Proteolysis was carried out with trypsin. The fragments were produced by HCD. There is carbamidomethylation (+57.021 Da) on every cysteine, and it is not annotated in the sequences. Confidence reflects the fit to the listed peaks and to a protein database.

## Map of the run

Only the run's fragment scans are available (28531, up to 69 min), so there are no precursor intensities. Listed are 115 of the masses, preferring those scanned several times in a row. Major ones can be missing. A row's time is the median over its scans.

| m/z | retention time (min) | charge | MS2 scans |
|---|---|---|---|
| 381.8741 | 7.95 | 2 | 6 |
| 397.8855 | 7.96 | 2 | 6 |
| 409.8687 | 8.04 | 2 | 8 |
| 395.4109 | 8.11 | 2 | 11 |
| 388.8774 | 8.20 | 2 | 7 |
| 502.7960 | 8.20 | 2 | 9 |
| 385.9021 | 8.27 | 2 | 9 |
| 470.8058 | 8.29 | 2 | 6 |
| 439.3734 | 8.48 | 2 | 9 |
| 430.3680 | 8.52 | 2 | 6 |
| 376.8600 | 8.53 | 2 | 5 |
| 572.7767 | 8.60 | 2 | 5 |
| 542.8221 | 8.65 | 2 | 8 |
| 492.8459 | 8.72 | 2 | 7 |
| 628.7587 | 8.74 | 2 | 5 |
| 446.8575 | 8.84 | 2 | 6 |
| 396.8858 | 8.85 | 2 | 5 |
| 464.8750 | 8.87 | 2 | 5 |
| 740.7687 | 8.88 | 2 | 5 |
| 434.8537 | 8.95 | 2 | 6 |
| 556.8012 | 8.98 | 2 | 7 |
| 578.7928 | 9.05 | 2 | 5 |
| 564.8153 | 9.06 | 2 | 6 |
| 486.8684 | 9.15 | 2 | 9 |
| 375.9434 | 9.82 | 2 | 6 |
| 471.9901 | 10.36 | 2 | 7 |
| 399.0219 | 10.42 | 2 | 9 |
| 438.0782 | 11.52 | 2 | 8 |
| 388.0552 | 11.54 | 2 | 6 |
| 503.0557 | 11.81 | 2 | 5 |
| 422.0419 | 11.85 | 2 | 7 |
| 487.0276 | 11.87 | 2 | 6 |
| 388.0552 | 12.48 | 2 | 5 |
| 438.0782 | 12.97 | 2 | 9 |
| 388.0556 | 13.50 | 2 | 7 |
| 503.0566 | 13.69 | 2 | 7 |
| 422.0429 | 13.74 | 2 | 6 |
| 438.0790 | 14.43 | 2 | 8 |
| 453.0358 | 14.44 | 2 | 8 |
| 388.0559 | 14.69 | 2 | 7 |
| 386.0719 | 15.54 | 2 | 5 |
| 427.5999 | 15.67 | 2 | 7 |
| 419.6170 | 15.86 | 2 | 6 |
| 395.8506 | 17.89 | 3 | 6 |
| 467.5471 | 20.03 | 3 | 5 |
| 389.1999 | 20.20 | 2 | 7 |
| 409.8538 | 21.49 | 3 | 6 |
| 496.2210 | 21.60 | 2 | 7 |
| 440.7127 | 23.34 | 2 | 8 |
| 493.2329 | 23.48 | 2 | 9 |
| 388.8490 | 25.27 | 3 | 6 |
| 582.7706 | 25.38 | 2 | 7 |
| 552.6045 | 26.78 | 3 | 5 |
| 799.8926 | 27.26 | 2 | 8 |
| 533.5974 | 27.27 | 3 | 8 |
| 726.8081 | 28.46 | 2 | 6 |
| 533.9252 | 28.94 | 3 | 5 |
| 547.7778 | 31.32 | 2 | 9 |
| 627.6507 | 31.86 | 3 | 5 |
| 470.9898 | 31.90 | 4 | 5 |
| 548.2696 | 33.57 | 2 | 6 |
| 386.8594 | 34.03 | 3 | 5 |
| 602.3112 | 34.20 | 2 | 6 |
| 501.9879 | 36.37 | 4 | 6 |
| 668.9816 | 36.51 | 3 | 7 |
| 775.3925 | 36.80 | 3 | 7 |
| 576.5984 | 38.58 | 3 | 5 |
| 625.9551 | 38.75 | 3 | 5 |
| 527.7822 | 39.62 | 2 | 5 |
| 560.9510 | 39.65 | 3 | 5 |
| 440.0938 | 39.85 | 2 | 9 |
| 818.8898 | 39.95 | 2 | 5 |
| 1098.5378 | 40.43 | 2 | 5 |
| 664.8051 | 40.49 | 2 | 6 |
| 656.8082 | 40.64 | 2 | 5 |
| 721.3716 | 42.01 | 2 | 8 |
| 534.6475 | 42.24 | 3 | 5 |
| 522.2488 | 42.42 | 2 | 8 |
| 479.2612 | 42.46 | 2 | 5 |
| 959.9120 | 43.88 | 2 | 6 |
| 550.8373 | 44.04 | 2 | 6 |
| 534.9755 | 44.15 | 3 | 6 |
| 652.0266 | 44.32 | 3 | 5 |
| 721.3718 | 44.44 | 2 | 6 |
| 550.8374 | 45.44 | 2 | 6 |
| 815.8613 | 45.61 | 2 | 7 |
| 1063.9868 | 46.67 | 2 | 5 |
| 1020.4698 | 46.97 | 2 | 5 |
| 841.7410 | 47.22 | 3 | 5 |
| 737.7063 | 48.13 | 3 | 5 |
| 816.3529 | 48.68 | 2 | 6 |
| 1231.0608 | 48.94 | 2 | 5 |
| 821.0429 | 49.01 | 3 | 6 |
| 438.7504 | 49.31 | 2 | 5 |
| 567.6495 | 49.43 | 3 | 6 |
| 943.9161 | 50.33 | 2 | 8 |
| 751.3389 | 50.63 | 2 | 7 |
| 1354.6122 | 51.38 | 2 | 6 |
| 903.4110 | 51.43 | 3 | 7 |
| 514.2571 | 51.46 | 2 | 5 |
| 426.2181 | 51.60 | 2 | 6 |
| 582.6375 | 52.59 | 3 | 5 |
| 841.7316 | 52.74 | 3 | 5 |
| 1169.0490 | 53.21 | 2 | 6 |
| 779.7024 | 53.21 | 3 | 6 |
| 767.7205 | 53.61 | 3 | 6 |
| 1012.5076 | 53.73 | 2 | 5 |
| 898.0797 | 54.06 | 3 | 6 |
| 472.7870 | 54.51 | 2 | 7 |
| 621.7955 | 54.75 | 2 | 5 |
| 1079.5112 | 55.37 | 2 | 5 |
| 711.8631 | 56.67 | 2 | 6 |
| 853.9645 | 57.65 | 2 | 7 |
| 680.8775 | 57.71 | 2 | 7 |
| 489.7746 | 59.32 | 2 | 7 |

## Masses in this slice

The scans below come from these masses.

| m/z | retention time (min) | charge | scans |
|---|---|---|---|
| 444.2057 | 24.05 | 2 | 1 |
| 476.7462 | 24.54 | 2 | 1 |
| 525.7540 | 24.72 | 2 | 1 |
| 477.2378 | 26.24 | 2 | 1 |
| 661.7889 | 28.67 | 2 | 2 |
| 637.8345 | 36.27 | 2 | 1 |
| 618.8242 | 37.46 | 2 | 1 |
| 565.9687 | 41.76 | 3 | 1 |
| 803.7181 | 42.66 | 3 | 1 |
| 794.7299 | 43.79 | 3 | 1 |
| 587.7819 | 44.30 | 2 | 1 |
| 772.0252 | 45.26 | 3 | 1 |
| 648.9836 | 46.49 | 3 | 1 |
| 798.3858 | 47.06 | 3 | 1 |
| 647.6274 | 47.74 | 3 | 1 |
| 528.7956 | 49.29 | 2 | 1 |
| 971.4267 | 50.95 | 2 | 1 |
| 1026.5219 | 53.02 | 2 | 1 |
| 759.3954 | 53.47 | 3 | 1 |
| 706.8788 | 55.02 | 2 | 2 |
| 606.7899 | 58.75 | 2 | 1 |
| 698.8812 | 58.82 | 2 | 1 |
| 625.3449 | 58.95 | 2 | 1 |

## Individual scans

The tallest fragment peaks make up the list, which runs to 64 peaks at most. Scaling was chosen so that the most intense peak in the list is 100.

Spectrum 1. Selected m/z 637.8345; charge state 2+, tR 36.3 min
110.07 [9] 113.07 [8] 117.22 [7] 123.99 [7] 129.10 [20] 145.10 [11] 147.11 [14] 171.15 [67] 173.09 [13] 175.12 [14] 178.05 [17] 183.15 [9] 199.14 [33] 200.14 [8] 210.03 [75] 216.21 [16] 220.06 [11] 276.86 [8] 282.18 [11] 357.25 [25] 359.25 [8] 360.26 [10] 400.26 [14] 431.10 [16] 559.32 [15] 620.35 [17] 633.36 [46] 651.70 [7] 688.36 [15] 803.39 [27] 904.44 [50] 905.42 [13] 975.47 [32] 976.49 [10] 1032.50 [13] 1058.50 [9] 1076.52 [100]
Assigned peaks:
145.10: int(TA-CO)
171.15: a2
173.09: int(TA)
175.12: y1
199.14: b2
282.18: b3-H2O
559.32: y5
688.36: y6
803.39: y7
904.44: y8
975.47: y9
1058.50: y10-H2O
1076.52: y10
Hits:
1. VVTATDEAELAR: very high

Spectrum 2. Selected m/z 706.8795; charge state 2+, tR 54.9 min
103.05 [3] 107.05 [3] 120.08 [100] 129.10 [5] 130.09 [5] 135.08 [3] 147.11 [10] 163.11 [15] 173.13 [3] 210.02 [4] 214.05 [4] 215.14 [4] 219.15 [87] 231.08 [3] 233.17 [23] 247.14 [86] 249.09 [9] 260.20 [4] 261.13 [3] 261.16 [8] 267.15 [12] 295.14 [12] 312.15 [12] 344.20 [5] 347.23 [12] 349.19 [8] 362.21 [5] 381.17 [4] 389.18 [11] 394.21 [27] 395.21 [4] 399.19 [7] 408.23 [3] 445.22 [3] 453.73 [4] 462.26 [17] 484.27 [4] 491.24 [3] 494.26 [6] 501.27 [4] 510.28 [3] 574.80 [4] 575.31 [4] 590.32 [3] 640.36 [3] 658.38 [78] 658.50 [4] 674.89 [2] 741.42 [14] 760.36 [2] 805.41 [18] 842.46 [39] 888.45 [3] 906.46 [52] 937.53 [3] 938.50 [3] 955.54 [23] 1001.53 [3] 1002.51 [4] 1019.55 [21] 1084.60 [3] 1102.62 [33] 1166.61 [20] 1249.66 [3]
Assigned peaks:
120.08: F immonium
129.10: y1-H2O
130.09: y1-NH3
147.11: y1
215.14: int(LT)
219.15: a2
231.08: int(TM[Oxidation]-H2O)
233.17: int(FL-CO)
247.14: b2
249.09: int(TM[Oxidation])
260.20: y2
261.16: int(FL)
267.15: int(FF-CO)
295.14: int(FF)
312.15: int(PVD)
344.20: int(FLT-H2O)
347.23: y3
362.21: int(FLT)
394.21: b3
399.19: int(PVDS)
408.23: int(FFL)
445.22: y8-NH3 2+
453.73: y8 2+
462.26: y4
501.27: y9-H2O 2+
510.28: y9 2+
574.80: y10-H2O 2+
575.31: y10-H2O 2+ 13C
640.36: y6-H2O
658.38: y6
741.42: y7-CH4SO
805.41: y7
842.46: y8-CH4SO
888.45: y8-H2O
906.46: y8
955.54: y9-CH4SO
1001.53: y9-H2O
1019.55: y9
1102.62: y10-CH4SO
1166.61: y10
Hits:
1. VFFLTM[Oxidation]PVDSIK: very high

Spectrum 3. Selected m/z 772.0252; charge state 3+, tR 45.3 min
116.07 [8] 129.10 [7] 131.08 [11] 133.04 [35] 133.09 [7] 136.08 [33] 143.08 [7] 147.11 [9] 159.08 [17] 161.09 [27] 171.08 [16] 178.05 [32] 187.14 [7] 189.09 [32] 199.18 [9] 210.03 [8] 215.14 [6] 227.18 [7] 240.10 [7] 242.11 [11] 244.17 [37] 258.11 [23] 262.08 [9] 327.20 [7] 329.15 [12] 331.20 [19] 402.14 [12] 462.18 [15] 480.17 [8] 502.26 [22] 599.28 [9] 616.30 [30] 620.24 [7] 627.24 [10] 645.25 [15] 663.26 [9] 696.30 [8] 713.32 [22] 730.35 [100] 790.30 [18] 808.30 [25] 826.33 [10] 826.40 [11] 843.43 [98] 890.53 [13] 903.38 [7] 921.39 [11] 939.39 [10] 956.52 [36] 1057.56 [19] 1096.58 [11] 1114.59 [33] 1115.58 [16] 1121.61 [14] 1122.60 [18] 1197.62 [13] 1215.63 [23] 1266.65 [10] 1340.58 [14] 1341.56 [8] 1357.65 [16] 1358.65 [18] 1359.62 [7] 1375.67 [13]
Assigned peaks:
129.10: y1-H2O
131.08: int(SA-CO)
133.04: C(cam) immonium
136.08: Y immonium
147.11: y1
159.08: int(SA)
161.09: a2
171.08: b2-H2O
187.14: int(TL-CO)
189.09: b2
199.18: int(LL-CO)
215.14: int(TL)
227.18: int(LL)
244.17: y2
258.11: b3-H2O
262.08: int(CT)
329.15: b4-H2O
331.20: y3
462.18: b5
502.26: y5
599.28: y6-NH3
616.30: y6
645.25: b8-H2O
663.26: b8
713.32: y7-NH3
730.35: y7
808.30: b9-H2O
826.33: b9
826.40: y15 2+
843.43: y8
921.39: b10-H2O
939.39: b10
956.52: y9
1057.56: y10
1096.58: y11-H2O
1114.59: y11
1197.62: y12-H2O
1215.63: y12
1357.65: y13-H2O
1358.65: y13-NH3
1375.67: y13
Hits:
1. TSSADGGSYICTGTLLNNGNSPK: very high

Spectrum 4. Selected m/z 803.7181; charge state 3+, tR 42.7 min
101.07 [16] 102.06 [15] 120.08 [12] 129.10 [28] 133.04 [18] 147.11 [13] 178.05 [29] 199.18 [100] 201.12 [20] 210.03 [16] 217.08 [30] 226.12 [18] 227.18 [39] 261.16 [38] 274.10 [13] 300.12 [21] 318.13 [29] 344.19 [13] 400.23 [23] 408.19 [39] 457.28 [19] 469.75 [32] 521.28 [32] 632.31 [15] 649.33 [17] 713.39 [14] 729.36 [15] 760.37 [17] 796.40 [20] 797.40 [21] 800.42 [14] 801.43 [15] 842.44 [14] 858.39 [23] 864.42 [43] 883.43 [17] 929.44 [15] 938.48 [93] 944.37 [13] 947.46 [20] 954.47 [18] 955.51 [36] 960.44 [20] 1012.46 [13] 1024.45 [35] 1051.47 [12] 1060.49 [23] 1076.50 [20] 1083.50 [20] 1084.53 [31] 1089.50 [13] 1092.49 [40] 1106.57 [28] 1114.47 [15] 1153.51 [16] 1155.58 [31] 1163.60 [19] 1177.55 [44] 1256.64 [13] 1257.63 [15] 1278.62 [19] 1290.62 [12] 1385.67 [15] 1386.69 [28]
Assigned peaks:
101.07: Q immonium
102.06: E immonium
129.10: y1-H2O
133.04: C(cam) immonium
147.11: y1
199.18: a2
217.08: int(DT)
227.18: b2
261.16: y2
344.19: y3-CH4SO
408.19: y3
457.28: y4-CH4SO
469.75: b8-NH3 2+
521.28: y4
632.31: y5-NH3
649.33: y5
713.39: b6
760.37: y6-NH3
864.42: y7
938.48: b8-NH3
955.51: b8
1024.45: y8
1089.50: y9-CH4SO
1153.51: y9
1155.58: b10
1256.64: b11
1257.63: b11 13C
1385.67: b12
Hits:
1. LLDTNRLEEATECSQQLM[Oxidation]NK: very high

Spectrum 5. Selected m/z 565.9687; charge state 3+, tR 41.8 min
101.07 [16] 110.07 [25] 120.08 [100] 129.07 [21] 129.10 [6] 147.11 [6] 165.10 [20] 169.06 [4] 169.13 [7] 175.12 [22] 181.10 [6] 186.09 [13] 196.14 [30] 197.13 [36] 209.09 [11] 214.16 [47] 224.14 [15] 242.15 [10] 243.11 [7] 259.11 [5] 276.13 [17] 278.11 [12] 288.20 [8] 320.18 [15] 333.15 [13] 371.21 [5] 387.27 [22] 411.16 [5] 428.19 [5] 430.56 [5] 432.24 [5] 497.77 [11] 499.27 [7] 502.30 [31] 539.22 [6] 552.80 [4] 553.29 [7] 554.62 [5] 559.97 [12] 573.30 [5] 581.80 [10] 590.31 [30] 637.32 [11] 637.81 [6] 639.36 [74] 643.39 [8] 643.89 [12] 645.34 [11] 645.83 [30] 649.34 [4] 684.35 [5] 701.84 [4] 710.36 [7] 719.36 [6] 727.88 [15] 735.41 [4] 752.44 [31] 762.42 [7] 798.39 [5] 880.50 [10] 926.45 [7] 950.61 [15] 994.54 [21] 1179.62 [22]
Assigned peaks:
101.07: a1
110.07: H immonium
120.08: F immonium
175.12: y1
186.09: int(QG)
214.16: a2
224.14: b2-H2O
242.15: b2
243.11: int(QN)
276.13: int(FQ)
288.20: y2
320.18: y5 2+
333.15: int(FQG)
371.21: b3-H2O
387.27: y3
428.19: int(QGQN)
432.24: y7-NH3 2+
497.77: y8 2+
499.27: b4-H2O
502.30: y4
552.80: y9-H2O 2+
553.29: y9-NH3 2+
559.97: p-H2O 3+
581.80: y10-NH3 2+
590.31: y10 2+
639.36: y5
645.34: y11-H2O 2+
645.83: y11-NH3 2+
684.35: b6-H2O
719.36: y12-NH3 2+
727.88: y12 2+
752.44: y6
798.39: b7-H2O
880.50: y7
926.45: b8-H2O
994.54: y8
1179.62: y10
Hits:
1. QIFQGQNQIHDVLR: very high

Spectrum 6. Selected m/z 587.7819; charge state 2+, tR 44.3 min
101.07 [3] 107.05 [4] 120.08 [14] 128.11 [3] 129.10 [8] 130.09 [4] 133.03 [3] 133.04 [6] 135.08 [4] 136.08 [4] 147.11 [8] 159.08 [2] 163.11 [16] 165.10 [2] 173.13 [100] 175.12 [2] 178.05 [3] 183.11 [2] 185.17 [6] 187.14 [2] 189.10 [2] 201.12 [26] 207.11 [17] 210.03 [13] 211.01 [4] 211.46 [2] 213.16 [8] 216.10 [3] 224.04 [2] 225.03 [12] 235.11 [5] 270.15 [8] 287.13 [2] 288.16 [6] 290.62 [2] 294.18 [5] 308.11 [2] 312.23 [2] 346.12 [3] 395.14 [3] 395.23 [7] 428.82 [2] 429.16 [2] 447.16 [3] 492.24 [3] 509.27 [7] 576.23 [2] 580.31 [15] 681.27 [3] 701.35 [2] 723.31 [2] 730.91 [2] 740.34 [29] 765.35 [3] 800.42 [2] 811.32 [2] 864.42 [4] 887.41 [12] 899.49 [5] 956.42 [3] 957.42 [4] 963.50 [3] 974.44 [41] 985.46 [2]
Assigned peaks:
120.08: F immonium
129.10: y1-H2O
130.09: y1-NH3
133.04: C(cam) immonium
147.11: y1
173.13: a2
183.11: b2-H2O
201.12: b2
207.11: int(SF-CO)
216.10: int(NT)
235.11: int(SF)
270.15: b3-H2O
287.13: int(ANT)
288.16: b3
294.18: y2
308.11: int(FC)
346.12: int(CAN)
395.14: int(SFC)
395.23: y3
447.16: int(CANT)
492.24: y4-NH3
509.27: y4
580.31: y5
723.31: y6-NH3
740.34: y6
887.41: y7
956.42: y8-H2O
957.42: y8-NH3
974.44: y8
Hits:
1. SLSFCANTFK: very high

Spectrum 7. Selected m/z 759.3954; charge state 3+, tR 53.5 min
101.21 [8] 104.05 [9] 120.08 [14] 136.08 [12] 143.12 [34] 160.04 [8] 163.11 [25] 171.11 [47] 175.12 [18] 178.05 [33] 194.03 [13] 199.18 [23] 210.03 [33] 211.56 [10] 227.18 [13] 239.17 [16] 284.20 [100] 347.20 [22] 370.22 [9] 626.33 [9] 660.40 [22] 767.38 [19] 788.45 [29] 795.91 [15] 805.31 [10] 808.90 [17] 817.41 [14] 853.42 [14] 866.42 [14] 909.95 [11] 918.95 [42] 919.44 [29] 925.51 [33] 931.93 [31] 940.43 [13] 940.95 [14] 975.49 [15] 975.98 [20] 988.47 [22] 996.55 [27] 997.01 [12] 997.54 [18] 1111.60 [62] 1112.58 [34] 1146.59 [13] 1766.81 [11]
Assigned peaks:
104.05: M immonium
136.08: Y immonium
143.12: a2
171.11: b2
175.12: y1
199.18: int(LL-CO)
227.18: int(LL)
284.20: b3
347.20: y3
626.33: y11-NH3 2+
660.40: y6
788.45: y7
808.90: b14 2+
817.41: y14 2+
866.42: y15-NH3 2+
925.51: y8
931.93: y16-NH3 2+
940.43: y16 2+
988.47: y17-NH3 2+
996.55: y9
997.01: y17 2+
1111.60: y10
Hits:
1. GLLLMDTTYR[Deamidated]DAHQSLLATR: high

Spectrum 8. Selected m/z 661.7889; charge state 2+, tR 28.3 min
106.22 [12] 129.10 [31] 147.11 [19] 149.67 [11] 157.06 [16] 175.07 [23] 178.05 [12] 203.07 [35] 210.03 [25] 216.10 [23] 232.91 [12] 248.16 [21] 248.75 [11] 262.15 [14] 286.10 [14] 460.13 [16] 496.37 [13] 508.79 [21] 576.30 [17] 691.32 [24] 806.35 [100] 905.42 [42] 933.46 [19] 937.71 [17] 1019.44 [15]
Assigned peaks:
129.10: y1-H2O
147.11: y1
175.07: a2
203.07: b2
216.10: int(TN)
248.16: y2
286.10: b3-H2O
460.13: int(DDND)
576.30: y5
691.32: y6
806.35: y7
905.42: y8
Hits:
1. SDTNVDDNDVTK: very high

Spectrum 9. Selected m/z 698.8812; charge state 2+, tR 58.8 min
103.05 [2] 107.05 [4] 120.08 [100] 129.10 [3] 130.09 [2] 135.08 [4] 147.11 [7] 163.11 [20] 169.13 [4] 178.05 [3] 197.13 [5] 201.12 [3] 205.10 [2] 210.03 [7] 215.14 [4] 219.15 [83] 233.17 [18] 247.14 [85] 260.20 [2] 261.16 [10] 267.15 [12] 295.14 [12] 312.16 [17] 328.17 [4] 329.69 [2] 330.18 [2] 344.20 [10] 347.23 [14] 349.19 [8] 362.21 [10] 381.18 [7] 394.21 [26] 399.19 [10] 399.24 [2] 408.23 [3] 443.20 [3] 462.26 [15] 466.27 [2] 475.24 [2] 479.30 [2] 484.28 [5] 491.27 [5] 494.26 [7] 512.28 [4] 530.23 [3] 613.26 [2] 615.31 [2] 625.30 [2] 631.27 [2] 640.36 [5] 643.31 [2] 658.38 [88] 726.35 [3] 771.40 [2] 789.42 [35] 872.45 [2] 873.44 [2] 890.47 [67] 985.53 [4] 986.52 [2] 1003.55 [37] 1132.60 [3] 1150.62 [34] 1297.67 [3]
Relative to scan 2, the neutral mass is about 16.00 Da lighter. Recurring here: that scan's b2, b3, y1, y2, y3, y4 and y6. Shifted by that mass: that scan's y7 to 789.42, y8 to 890.47, y9 to 1003.55, y10 to 1150.62.
Assigned peaks:
120.08: F immonium
129.10: y1-H2O
130.09: y1-NH3
147.11: y1
169.13: int(PV-CO)
197.13: int(PV)
201.12: int(SI)
215.14: int(LT)
219.15: a2
233.17: int(FL-CO)
247.14: b2
260.20: y2
261.16: int(FL)
267.15: int(FF-CO)
295.14: int(FF)
312.16: int(PVD)
328.17: int(MPV)
329.69: y6 2+
344.20: int(FLT-H2O)
347.23: y3
362.21: int(FLT)
394.21: b3
399.19: int(PVDS)
408.23: int(FFL)
443.20: int(MPVD)
462.26: y4
640.36: y6-H2O
658.38: y6
771.40: y7-H2O
789.42: y7
872.45: y8-H2O
873.44: y8-NH3
890.47: y8
985.53: y9-H2O
986.52: y9-NH3
1003.55: y9
1132.60: y10-H2O
1150.62: y10
Hits:
1. VFFLTMPVDSIK: very high

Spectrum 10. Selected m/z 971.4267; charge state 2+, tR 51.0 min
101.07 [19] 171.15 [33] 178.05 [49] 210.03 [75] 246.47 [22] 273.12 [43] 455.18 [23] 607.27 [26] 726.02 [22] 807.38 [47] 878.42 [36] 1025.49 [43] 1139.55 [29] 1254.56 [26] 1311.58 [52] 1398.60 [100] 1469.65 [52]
Assigned peaks:
101.07: Q immonium
455.18: b5-H2O
607.27: y5
807.38: y7
878.42: y8
1025.49: y9
1254.56: y11
1311.58: y12
1398.60: y13
1469.65: y14
Hits:
1. AESGQASGNN[Deamidated]FASLEEAMK: low
2. AESGQASGN[Deamidated]NFASLEEAMK: very low

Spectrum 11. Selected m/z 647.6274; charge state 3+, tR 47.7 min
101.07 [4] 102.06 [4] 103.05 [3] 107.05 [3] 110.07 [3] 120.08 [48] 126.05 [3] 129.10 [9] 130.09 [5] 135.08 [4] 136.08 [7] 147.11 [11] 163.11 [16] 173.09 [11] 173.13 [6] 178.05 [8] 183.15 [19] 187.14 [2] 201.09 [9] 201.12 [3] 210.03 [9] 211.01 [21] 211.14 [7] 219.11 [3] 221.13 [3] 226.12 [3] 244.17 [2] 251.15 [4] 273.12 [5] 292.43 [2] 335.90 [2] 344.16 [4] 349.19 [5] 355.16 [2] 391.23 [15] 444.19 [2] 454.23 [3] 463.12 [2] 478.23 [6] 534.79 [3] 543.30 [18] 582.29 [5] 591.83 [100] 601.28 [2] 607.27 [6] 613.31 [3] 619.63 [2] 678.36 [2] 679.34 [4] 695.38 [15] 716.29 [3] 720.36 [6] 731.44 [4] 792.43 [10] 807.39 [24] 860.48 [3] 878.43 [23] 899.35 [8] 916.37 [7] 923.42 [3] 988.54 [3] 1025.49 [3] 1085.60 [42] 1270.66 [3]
Assigned peaks:
101.07: Q immonium
102.06: E immonium
120.08: F immonium
129.10: y1-H2O
130.09: y1-NH3
147.11: y1
173.09: a2
201.09: b2
273.12: int(SGQ)
344.16: int(SGQA)
349.19: y3
478.23: y4
607.27: y5
720.36: y6
807.39: y7
878.43: y8
899.35: b10-NH3
916.37: b10
1025.49: y9
Hits:
1. AESGQASGNNFASLEEAMK: very high
Probably co-isolated: IPPQEVQIPFK/2 at m/z 648.37, with b2 211.14, y3 391.23, y6 731.44, y8 988.54, y9 1085.60

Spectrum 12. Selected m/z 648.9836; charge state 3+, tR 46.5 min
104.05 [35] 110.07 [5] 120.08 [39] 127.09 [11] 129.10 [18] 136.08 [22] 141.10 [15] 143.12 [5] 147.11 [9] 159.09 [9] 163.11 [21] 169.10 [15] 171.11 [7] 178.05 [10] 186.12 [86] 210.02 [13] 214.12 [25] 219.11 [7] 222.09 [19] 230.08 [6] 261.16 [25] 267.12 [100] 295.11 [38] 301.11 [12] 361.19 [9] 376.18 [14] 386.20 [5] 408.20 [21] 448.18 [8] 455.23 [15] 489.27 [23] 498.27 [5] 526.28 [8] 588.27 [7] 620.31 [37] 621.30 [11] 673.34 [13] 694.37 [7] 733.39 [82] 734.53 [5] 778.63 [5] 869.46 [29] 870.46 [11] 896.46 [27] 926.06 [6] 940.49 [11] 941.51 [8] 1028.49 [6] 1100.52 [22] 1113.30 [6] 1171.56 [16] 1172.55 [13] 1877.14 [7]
Assigned peaks:
110.07: H immonium
120.08: F immonium
129.10: y1-H2O
147.11: y1
186.12: a2
214.12: b2
230.08: int(GGD)
261.16: y2
301.11: int(AGGD)
361.19: b3
455.23: y4
526.28: y5
673.34: y6
869.46: y8
940.49: y9
1100.52: y10
1171.56: y11
Hits:
1. NVFAGGDIACAPVFAHGNK: very high

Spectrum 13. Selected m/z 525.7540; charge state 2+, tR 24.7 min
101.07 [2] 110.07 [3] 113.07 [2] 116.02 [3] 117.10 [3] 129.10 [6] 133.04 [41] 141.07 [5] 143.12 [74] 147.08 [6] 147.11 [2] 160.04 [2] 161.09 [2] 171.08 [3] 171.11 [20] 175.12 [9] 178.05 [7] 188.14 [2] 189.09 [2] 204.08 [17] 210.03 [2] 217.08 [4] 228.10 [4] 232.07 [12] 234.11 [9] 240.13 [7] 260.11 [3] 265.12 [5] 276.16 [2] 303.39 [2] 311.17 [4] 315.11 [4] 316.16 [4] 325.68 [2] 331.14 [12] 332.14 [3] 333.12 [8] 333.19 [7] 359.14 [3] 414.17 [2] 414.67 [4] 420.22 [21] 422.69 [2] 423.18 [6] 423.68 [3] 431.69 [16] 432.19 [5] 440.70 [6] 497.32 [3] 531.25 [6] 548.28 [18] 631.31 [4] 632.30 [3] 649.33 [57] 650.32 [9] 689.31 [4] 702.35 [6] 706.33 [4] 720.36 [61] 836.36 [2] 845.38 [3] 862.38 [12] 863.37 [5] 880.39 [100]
Assigned peaks:
101.07: Q immonium
133.04: C(cam) immonium
143.12: a2
171.11: b2
175.12: y1
204.08: int(CA-CO)
232.07: int(CA)
260.11: int(VC)
315.11: int(CAT-H2O)
316.16: y3-NH3
331.14: b3
333.12: int(CAT)
333.19: y3
420.22: y4
431.69: y8-H2O 2+
432.19: y8-NH3 2+
440.70: y8 2+
531.25: y5-NH3
548.28: y5
631.31: y6-H2O
632.30: y6-NH3
649.33: y6
702.35: y7-H2O
720.36: y7
862.38: y8-H2O
863.37: y8-NH3
880.39: y8
Hits:
1. AVCATQSGTR: very high

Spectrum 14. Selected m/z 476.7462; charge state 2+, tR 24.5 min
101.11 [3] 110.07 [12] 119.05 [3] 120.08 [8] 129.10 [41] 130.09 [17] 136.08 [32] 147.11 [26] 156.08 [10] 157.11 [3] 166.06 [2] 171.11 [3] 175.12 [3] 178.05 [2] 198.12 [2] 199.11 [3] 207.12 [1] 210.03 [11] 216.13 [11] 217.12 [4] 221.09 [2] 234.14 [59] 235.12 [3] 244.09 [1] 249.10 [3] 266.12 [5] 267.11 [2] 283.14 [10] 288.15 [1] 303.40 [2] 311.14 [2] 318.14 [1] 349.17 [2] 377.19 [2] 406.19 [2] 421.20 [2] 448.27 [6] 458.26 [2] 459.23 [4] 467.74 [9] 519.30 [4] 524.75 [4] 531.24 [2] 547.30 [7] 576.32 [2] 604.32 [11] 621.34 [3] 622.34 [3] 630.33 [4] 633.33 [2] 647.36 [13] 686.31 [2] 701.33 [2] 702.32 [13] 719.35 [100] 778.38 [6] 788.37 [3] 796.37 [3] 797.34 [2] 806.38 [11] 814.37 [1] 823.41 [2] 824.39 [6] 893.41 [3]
Assigned peaks:
101.11: K immonium
129.10: y1-H2O
130.09: y1-NH3
136.08: Y immonium
147.11: y1
171.11: int(VA)
216.13: y2-H2O
217.12: y2-NH3
221.09: int(GY)
234.14: y2
244.09: int(AGD)
349.17: y3
377.19: b3
406.19: y4
459.23: b4-NH3
467.74: p-H2O 2+
519.30: a5
547.30: b5
576.32: a6
604.32: b6
701.33: b7-H2O
702.32: b7-NH3
719.35: b7
778.38: a8
788.37: b8-H2O
806.38: b8
Hits:
1. RGYVAGDSK: very high

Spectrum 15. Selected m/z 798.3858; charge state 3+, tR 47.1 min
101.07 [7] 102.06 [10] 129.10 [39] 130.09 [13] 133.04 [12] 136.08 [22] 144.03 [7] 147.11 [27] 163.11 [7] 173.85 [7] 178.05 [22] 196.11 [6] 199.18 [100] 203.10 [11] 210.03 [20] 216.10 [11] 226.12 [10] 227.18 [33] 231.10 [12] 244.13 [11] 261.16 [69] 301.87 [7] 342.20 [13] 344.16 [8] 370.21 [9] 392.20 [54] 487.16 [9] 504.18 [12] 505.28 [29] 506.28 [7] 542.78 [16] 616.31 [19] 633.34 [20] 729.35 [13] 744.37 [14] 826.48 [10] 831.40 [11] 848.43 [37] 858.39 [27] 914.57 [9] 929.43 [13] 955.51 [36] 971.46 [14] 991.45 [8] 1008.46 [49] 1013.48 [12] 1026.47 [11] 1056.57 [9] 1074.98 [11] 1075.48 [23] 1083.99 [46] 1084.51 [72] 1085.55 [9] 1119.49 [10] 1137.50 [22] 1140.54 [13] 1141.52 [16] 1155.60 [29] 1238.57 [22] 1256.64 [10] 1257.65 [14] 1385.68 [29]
Compared with scan 4, this peptide measures about 16.00 Da lighter. The peaks in common include that scan's b2, b8, b10, b11, b12, y1 and y2. Shifted by that mass: that scan's y3 to 392.20, y4 to 505.28, y5 to 633.34, y7 to 848.43, y8 to 1008.46.
Assigned peaks:
101.07: Q immonium
102.06: E immonium
129.10: y1-H2O
130.09: y1-NH3
133.04: C(cam) immonium
147.11: y1
199.18: a2
203.10: int(TE-CO)
216.10: int(TN)
227.18: b2
231.10: int(TE)
244.13: y2-NH3
261.16: y2
342.20: b3
344.16: int(SQQ)
370.21: int(QQL)
392.20: y3
505.28: y4
542.78: b9 2+
616.31: y5-NH3
633.34: y5
744.37: y6-NH3
826.48: b7
831.40: y7-NH3
848.43: y7
955.51: b8
991.45: y8-NH3
1008.46: y8
1026.47: y17 2+
1074.98: y18-H2O 2+
1075.48: y18-NH3 2+
1083.99: y18 2+
1119.49: y9-H2O
1137.50: y9
1140.54: y19 2+
1155.60: b10
1256.64: b11
1257.65: b11 13C
1385.68: b12
Hits:
1. LLDTNRLEEATECSQQLMNK: very high

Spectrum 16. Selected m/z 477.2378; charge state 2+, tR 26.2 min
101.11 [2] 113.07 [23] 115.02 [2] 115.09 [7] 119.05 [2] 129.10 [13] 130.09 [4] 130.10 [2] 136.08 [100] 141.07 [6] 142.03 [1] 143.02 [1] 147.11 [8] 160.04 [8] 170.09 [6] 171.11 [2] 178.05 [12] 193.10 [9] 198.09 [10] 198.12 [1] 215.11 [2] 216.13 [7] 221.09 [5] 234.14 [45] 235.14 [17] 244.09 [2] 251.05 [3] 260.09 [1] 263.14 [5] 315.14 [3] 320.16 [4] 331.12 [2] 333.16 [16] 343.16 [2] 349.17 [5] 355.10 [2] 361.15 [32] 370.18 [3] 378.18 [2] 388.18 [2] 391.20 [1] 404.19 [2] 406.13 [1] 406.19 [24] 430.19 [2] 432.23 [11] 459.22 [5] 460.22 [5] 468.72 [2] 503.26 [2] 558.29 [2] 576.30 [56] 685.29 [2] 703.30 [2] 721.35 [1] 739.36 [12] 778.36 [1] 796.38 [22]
Relative to scan 14, the neutral mass is about 0.98 Da heavier. Shared peaks include that scan's y1, y2, y3 and y4. Shifted by that mass: scan 14's b3 to 378.18.
Assigned peaks:
101.11: K immonium
129.10: y1-H2O
130.09: y1-NH3
130.10: a1
136.08: Y immonium
147.11: y1
171.11: int(VA)
193.10: int(GY-CO)
198.09: b2-NH3
215.11: b2
216.13: y2-H2O
221.09: int(GY)
234.14: y2
235.14: int(YV-CO)
244.09: int(AGD)
260.09: int(GDS)
263.14: int(YV)
320.16: int(GYV)
331.12: int(AGDS)
343.16: int(VAGD)
349.17: y3
361.15: b3-NH3
370.18: y7 2+
378.18: b3
388.18: y4-H2O
391.20: int(GYVA)
406.19: y4
459.22: y5-H2O
460.22: b4-NH3
468.72: p-NH3 2+
558.29: y6-H2O
576.30: y6
703.30: b7-NH3
721.35: y7-H2O
739.36: y7
796.38: y8
Hits:
1. R[Deamidated]GYVAGDSK: high

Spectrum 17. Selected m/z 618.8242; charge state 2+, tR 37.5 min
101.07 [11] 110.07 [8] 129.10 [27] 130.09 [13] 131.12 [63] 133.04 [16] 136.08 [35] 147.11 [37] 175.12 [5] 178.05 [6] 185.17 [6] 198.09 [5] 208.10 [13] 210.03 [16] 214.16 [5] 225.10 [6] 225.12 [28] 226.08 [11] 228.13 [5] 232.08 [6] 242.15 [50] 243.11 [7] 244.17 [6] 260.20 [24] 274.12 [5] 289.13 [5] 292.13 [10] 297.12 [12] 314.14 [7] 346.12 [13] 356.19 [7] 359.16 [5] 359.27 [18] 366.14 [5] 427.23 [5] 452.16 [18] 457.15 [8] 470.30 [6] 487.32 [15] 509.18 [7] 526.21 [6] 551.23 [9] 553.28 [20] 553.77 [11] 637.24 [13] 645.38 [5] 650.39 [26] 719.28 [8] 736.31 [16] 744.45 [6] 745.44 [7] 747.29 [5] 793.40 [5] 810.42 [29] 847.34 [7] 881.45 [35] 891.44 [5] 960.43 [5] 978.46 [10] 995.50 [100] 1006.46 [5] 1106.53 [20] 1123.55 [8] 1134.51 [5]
Assigned peaks:
101.07: Q immonium
129.10: y1-H2O
130.09: y1-NH3
133.04: C(cam) immonium
136.08: Y immonium
147.11: y1
214.16: a2
225.12: b2-NH3
228.13: int(QV)
232.08: int(AC)
242.15: b2
243.11: int(QN)
260.20: y2
292.13: int(YQ)
346.12: int(NAC)
356.19: b3
359.27: y3
427.23: b4
452.16: int(CYQ)
470.30: y4-NH3
487.32: y4
509.18: int(NACY)
551.23: int(CYQV)
553.77: y9-NH3 2+
650.39: y5
793.40: y6-NH3
810.42: y6
881.45: y7
960.43: b8-NH3
995.50: y8
1106.53: y9-NH3
1123.55: y9
Hits:
1. IQNACYQVLK: very high

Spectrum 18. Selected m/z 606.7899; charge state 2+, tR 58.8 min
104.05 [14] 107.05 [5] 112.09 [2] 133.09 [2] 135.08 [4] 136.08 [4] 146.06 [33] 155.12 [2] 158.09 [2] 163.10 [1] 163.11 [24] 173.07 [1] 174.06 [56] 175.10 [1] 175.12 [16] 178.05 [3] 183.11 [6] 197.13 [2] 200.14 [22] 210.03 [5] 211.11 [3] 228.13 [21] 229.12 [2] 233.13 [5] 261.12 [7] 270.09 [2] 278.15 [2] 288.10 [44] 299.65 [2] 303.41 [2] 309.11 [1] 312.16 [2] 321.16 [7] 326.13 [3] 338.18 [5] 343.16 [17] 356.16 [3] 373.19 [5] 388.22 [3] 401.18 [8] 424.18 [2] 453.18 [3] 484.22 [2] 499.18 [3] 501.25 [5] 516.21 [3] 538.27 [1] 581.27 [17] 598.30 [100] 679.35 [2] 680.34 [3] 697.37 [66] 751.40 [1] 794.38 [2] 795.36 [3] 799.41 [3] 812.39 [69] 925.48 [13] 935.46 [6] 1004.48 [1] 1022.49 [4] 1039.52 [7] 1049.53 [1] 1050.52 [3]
Assigned peaks:
104.05: M immonium
112.09: R-NH3 immonium
136.08: Y immonium
146.06: a1
158.09: y1-NH3
174.06: b1
175.12: y1
197.13: int(VP)
200.14: int(NL-CO)
228.13: int(NL)
229.12: int(LD)
233.13: int(PY-CO)
261.12: int(PY)
270.09: b2-H2O
288.10: b2
299.65: y4 2+
312.16: int(DVP)
321.16: y2-NH3
338.18: y2
343.16: int(NLD)
373.19: a3
401.18: b3
424.18: int(PYY)
484.22: y3-NH3
499.18: b4-NH3
501.25: y3
516.21: b4
581.27: y4-NH3
598.30: y4
680.34: y5-NH3
697.37: y5
794.38: y6-H2O
795.36: y6-NH3
812.39: y6
925.48: y7
1022.49: y8-NH3
1039.52: y8
Hits:
1. [Acetyl]-MNLDVPYYR: very high

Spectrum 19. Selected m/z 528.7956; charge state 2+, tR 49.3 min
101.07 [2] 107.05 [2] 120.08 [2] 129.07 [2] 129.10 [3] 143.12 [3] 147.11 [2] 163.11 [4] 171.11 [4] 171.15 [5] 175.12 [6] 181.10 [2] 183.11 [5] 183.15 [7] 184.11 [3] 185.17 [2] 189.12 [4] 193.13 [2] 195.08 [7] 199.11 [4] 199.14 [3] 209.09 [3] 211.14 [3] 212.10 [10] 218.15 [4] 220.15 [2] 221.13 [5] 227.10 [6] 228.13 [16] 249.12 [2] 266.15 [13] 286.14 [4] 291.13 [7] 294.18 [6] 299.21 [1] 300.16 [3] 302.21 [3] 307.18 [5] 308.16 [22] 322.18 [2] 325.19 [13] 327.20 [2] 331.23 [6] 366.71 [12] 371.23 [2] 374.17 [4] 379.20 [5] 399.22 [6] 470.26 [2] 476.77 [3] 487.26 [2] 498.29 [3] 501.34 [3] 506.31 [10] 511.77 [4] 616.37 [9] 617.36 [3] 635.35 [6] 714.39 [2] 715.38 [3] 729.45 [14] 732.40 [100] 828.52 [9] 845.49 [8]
Assigned peaks:
120.08: F immonium
175.12: y1
183.15: int(PL-CO)
184.11: a2
195.08: b2-NH3
199.11: int(PE-CO)
209.09: int(PE-H2O)
211.14: int(PL)
212.10: b2
227.10: int(PE)
307.18: b3-H2O
308.16: b3-NH3
325.19: b3
366.71: y6 2+
374.17: int(PEF)
487.26: int(LPEF)
506.31: y4
635.35: y5
714.39: y6-H2O
715.38: y6-NH3
732.40: y6
845.49: y7
Hits:
1. NPLPEFLAR: very high
Probably co-isolated: GAVVLDAVLAK/2 at m/z 528.33, with b2 129.07, y1 147.11, y2 218.15, b3 228.13, b4 327.20, y3 331.23, y5 501.34, y6 616.37, y7 729.45, y8 828.52

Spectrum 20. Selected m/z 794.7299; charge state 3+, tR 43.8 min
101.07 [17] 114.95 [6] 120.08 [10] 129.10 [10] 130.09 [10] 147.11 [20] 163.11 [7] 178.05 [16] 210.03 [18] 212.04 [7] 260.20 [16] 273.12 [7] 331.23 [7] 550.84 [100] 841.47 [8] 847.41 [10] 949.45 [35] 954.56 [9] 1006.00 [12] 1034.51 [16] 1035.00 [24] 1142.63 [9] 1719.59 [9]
Assigned peaks:
101.07: Q immonium
120.08: F immonium
129.10: y1-H2O
130.09: y1-NH3
147.11: y1
260.20: y2
273.12: int(SQG)
331.23: y3
847.41: y14 2+
949.45: y16 2+
1006.00: y17 2+
1034.51: y18 2+
1035.00: y18 2+ 13C
1142.63: y10
Hits:
1. VSQGIGFVCYETRPQAEEAIK: high

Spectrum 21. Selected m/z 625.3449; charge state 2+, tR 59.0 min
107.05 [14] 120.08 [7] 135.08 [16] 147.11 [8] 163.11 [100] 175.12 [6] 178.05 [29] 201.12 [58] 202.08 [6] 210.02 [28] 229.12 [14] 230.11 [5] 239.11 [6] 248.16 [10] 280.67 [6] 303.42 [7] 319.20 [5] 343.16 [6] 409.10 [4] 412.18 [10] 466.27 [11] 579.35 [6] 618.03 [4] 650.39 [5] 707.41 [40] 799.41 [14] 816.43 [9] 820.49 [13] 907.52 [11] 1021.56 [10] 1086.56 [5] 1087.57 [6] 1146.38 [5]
Assigned peaks:
120.08: F immonium
147.11: y1
201.12: a2
202.08: int(NS)
229.12: b2
248.16: y2
319.20: y3
343.16: b3
412.18: b4-H2O
466.27: y4
579.35: y5
650.39: y6
707.41: y7
820.49: y8
907.52: y9
1021.56: y10
1086.56: b11-NH3
1087.57: b11-NH3 13C
Hits:
1. DLNSLGALFATK: very high

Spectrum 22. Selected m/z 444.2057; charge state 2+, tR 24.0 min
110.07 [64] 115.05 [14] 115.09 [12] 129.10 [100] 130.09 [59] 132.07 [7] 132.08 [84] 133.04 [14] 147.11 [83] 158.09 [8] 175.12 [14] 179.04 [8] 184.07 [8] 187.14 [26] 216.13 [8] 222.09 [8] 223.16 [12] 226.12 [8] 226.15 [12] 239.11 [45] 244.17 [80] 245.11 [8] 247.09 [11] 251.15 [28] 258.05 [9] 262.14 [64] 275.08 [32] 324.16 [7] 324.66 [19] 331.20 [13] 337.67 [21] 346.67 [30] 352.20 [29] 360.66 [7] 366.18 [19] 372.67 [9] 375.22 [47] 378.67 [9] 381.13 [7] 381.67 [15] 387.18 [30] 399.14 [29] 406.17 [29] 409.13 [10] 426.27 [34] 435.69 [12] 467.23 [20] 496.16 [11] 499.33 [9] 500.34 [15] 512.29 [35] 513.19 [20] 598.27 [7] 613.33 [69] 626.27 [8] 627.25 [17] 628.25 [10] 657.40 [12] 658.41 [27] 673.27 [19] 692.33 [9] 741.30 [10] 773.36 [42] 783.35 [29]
Assigned peaks:
110.07: H immonium
129.10: y1-H2O
130.09: y1-NH3
133.04: C(cam) immonium
147.11: y1
245.11: y2-NH3
247.09: a2
258.05: b2-NH3
262.14: y2
275.08: b2
352.20: int(THI)
366.18: int(HID)
375.22: y3
378.67: y6-NH3 2+
381.13: int(CTH-H2O)
387.18: y6 2+
399.14: int(CTH)
435.69: p-NH3 2+
496.16: b4-NH3
513.19: b4
613.33: y5
626.27: b5
741.30: b6
773.36: y6
Hits:
1. NCTHIDK: very high

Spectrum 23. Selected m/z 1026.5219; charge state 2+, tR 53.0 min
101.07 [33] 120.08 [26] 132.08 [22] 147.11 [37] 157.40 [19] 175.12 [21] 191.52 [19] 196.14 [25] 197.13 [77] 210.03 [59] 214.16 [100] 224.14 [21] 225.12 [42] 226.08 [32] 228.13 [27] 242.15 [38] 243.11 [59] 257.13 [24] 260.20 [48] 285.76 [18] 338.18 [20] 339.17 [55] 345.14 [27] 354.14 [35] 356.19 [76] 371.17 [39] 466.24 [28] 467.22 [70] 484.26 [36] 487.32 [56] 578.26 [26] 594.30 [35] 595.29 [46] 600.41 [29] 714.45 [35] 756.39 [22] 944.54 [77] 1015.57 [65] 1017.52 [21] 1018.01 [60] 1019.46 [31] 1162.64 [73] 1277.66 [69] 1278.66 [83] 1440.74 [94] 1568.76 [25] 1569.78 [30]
Assigned peaks:
101.07: a1
120.08: F immonium
147.11: y1
214.16: a2
224.14: b2-H2O
225.12: b2-NH3
228.13: int(IN)
242.15: b2
243.11: int(NQ)
257.13: int(QQ)
260.20: y2
338.18: b3-H2O
339.17: b3-NH3
345.14: int(TEN)
356.19: b3
371.17: int(NQQ)
466.24: b4-H2O
467.22: b4-NH3
484.26: b4
487.32: y4
594.30: b5-H2O
595.29: b5-NH3
600.41: y5
714.45: y6
944.54: y8
1015.57: y9
1017.52: p-H2O 2+
1018.01: p-NH3 2+
1019.46: b8-H2O
1162.64: y10
1277.66: y11
1278.66: y11 13C
1440.74: y12
Hits:
1. QINQQYDFATENLNIIK: very high

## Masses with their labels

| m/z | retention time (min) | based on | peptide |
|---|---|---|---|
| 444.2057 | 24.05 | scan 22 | NCTHIDK |
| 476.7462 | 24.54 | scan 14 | RGYVAGDSK |
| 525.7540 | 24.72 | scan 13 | AVCATQSGTR |
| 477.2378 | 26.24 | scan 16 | R[Deamidated]GYVAGDSK |
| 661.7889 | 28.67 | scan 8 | SDTNVDDNDVTK |
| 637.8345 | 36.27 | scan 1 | VVTATDEAELAR |
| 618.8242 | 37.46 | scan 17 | IQNACYQVLK |
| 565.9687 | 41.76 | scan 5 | QIFQGQNQIHDVLR |
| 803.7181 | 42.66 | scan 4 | LLDTNRLEEATECSQQLM[Oxidation]NK |
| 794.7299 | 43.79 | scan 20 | VSQGIGFVCYETRPQAEEAIK |
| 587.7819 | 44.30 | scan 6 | SLSFCANTFK |
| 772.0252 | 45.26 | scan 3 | TSSADGGSYICTGTLLNNGNSPK |
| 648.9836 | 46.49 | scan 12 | NVFAGGDIACAPVFAHGNK |
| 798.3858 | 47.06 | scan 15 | LLDTNRLEEATECSQQLMNK |
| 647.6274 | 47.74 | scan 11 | AESGQASGNNFASLEEAMK |
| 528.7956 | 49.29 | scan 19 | NPLPEFLAR |
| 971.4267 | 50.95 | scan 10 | AESGQASGNN[Deamidated]FASLEEAMK (site uncertain) |
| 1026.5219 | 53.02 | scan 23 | QINQQYDFATENLNIIK |
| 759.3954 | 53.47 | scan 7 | GLLLMDTTYR[Deamidated]DAHQSLLATR |
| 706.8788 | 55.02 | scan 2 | VFFLTM[Oxidation]PVDSIK |
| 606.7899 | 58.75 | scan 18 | [Acetyl]-MNLDVPYYR |
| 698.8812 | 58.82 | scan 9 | VFFLTMPVDSIK |
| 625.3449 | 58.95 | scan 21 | DLNSLGALFATK |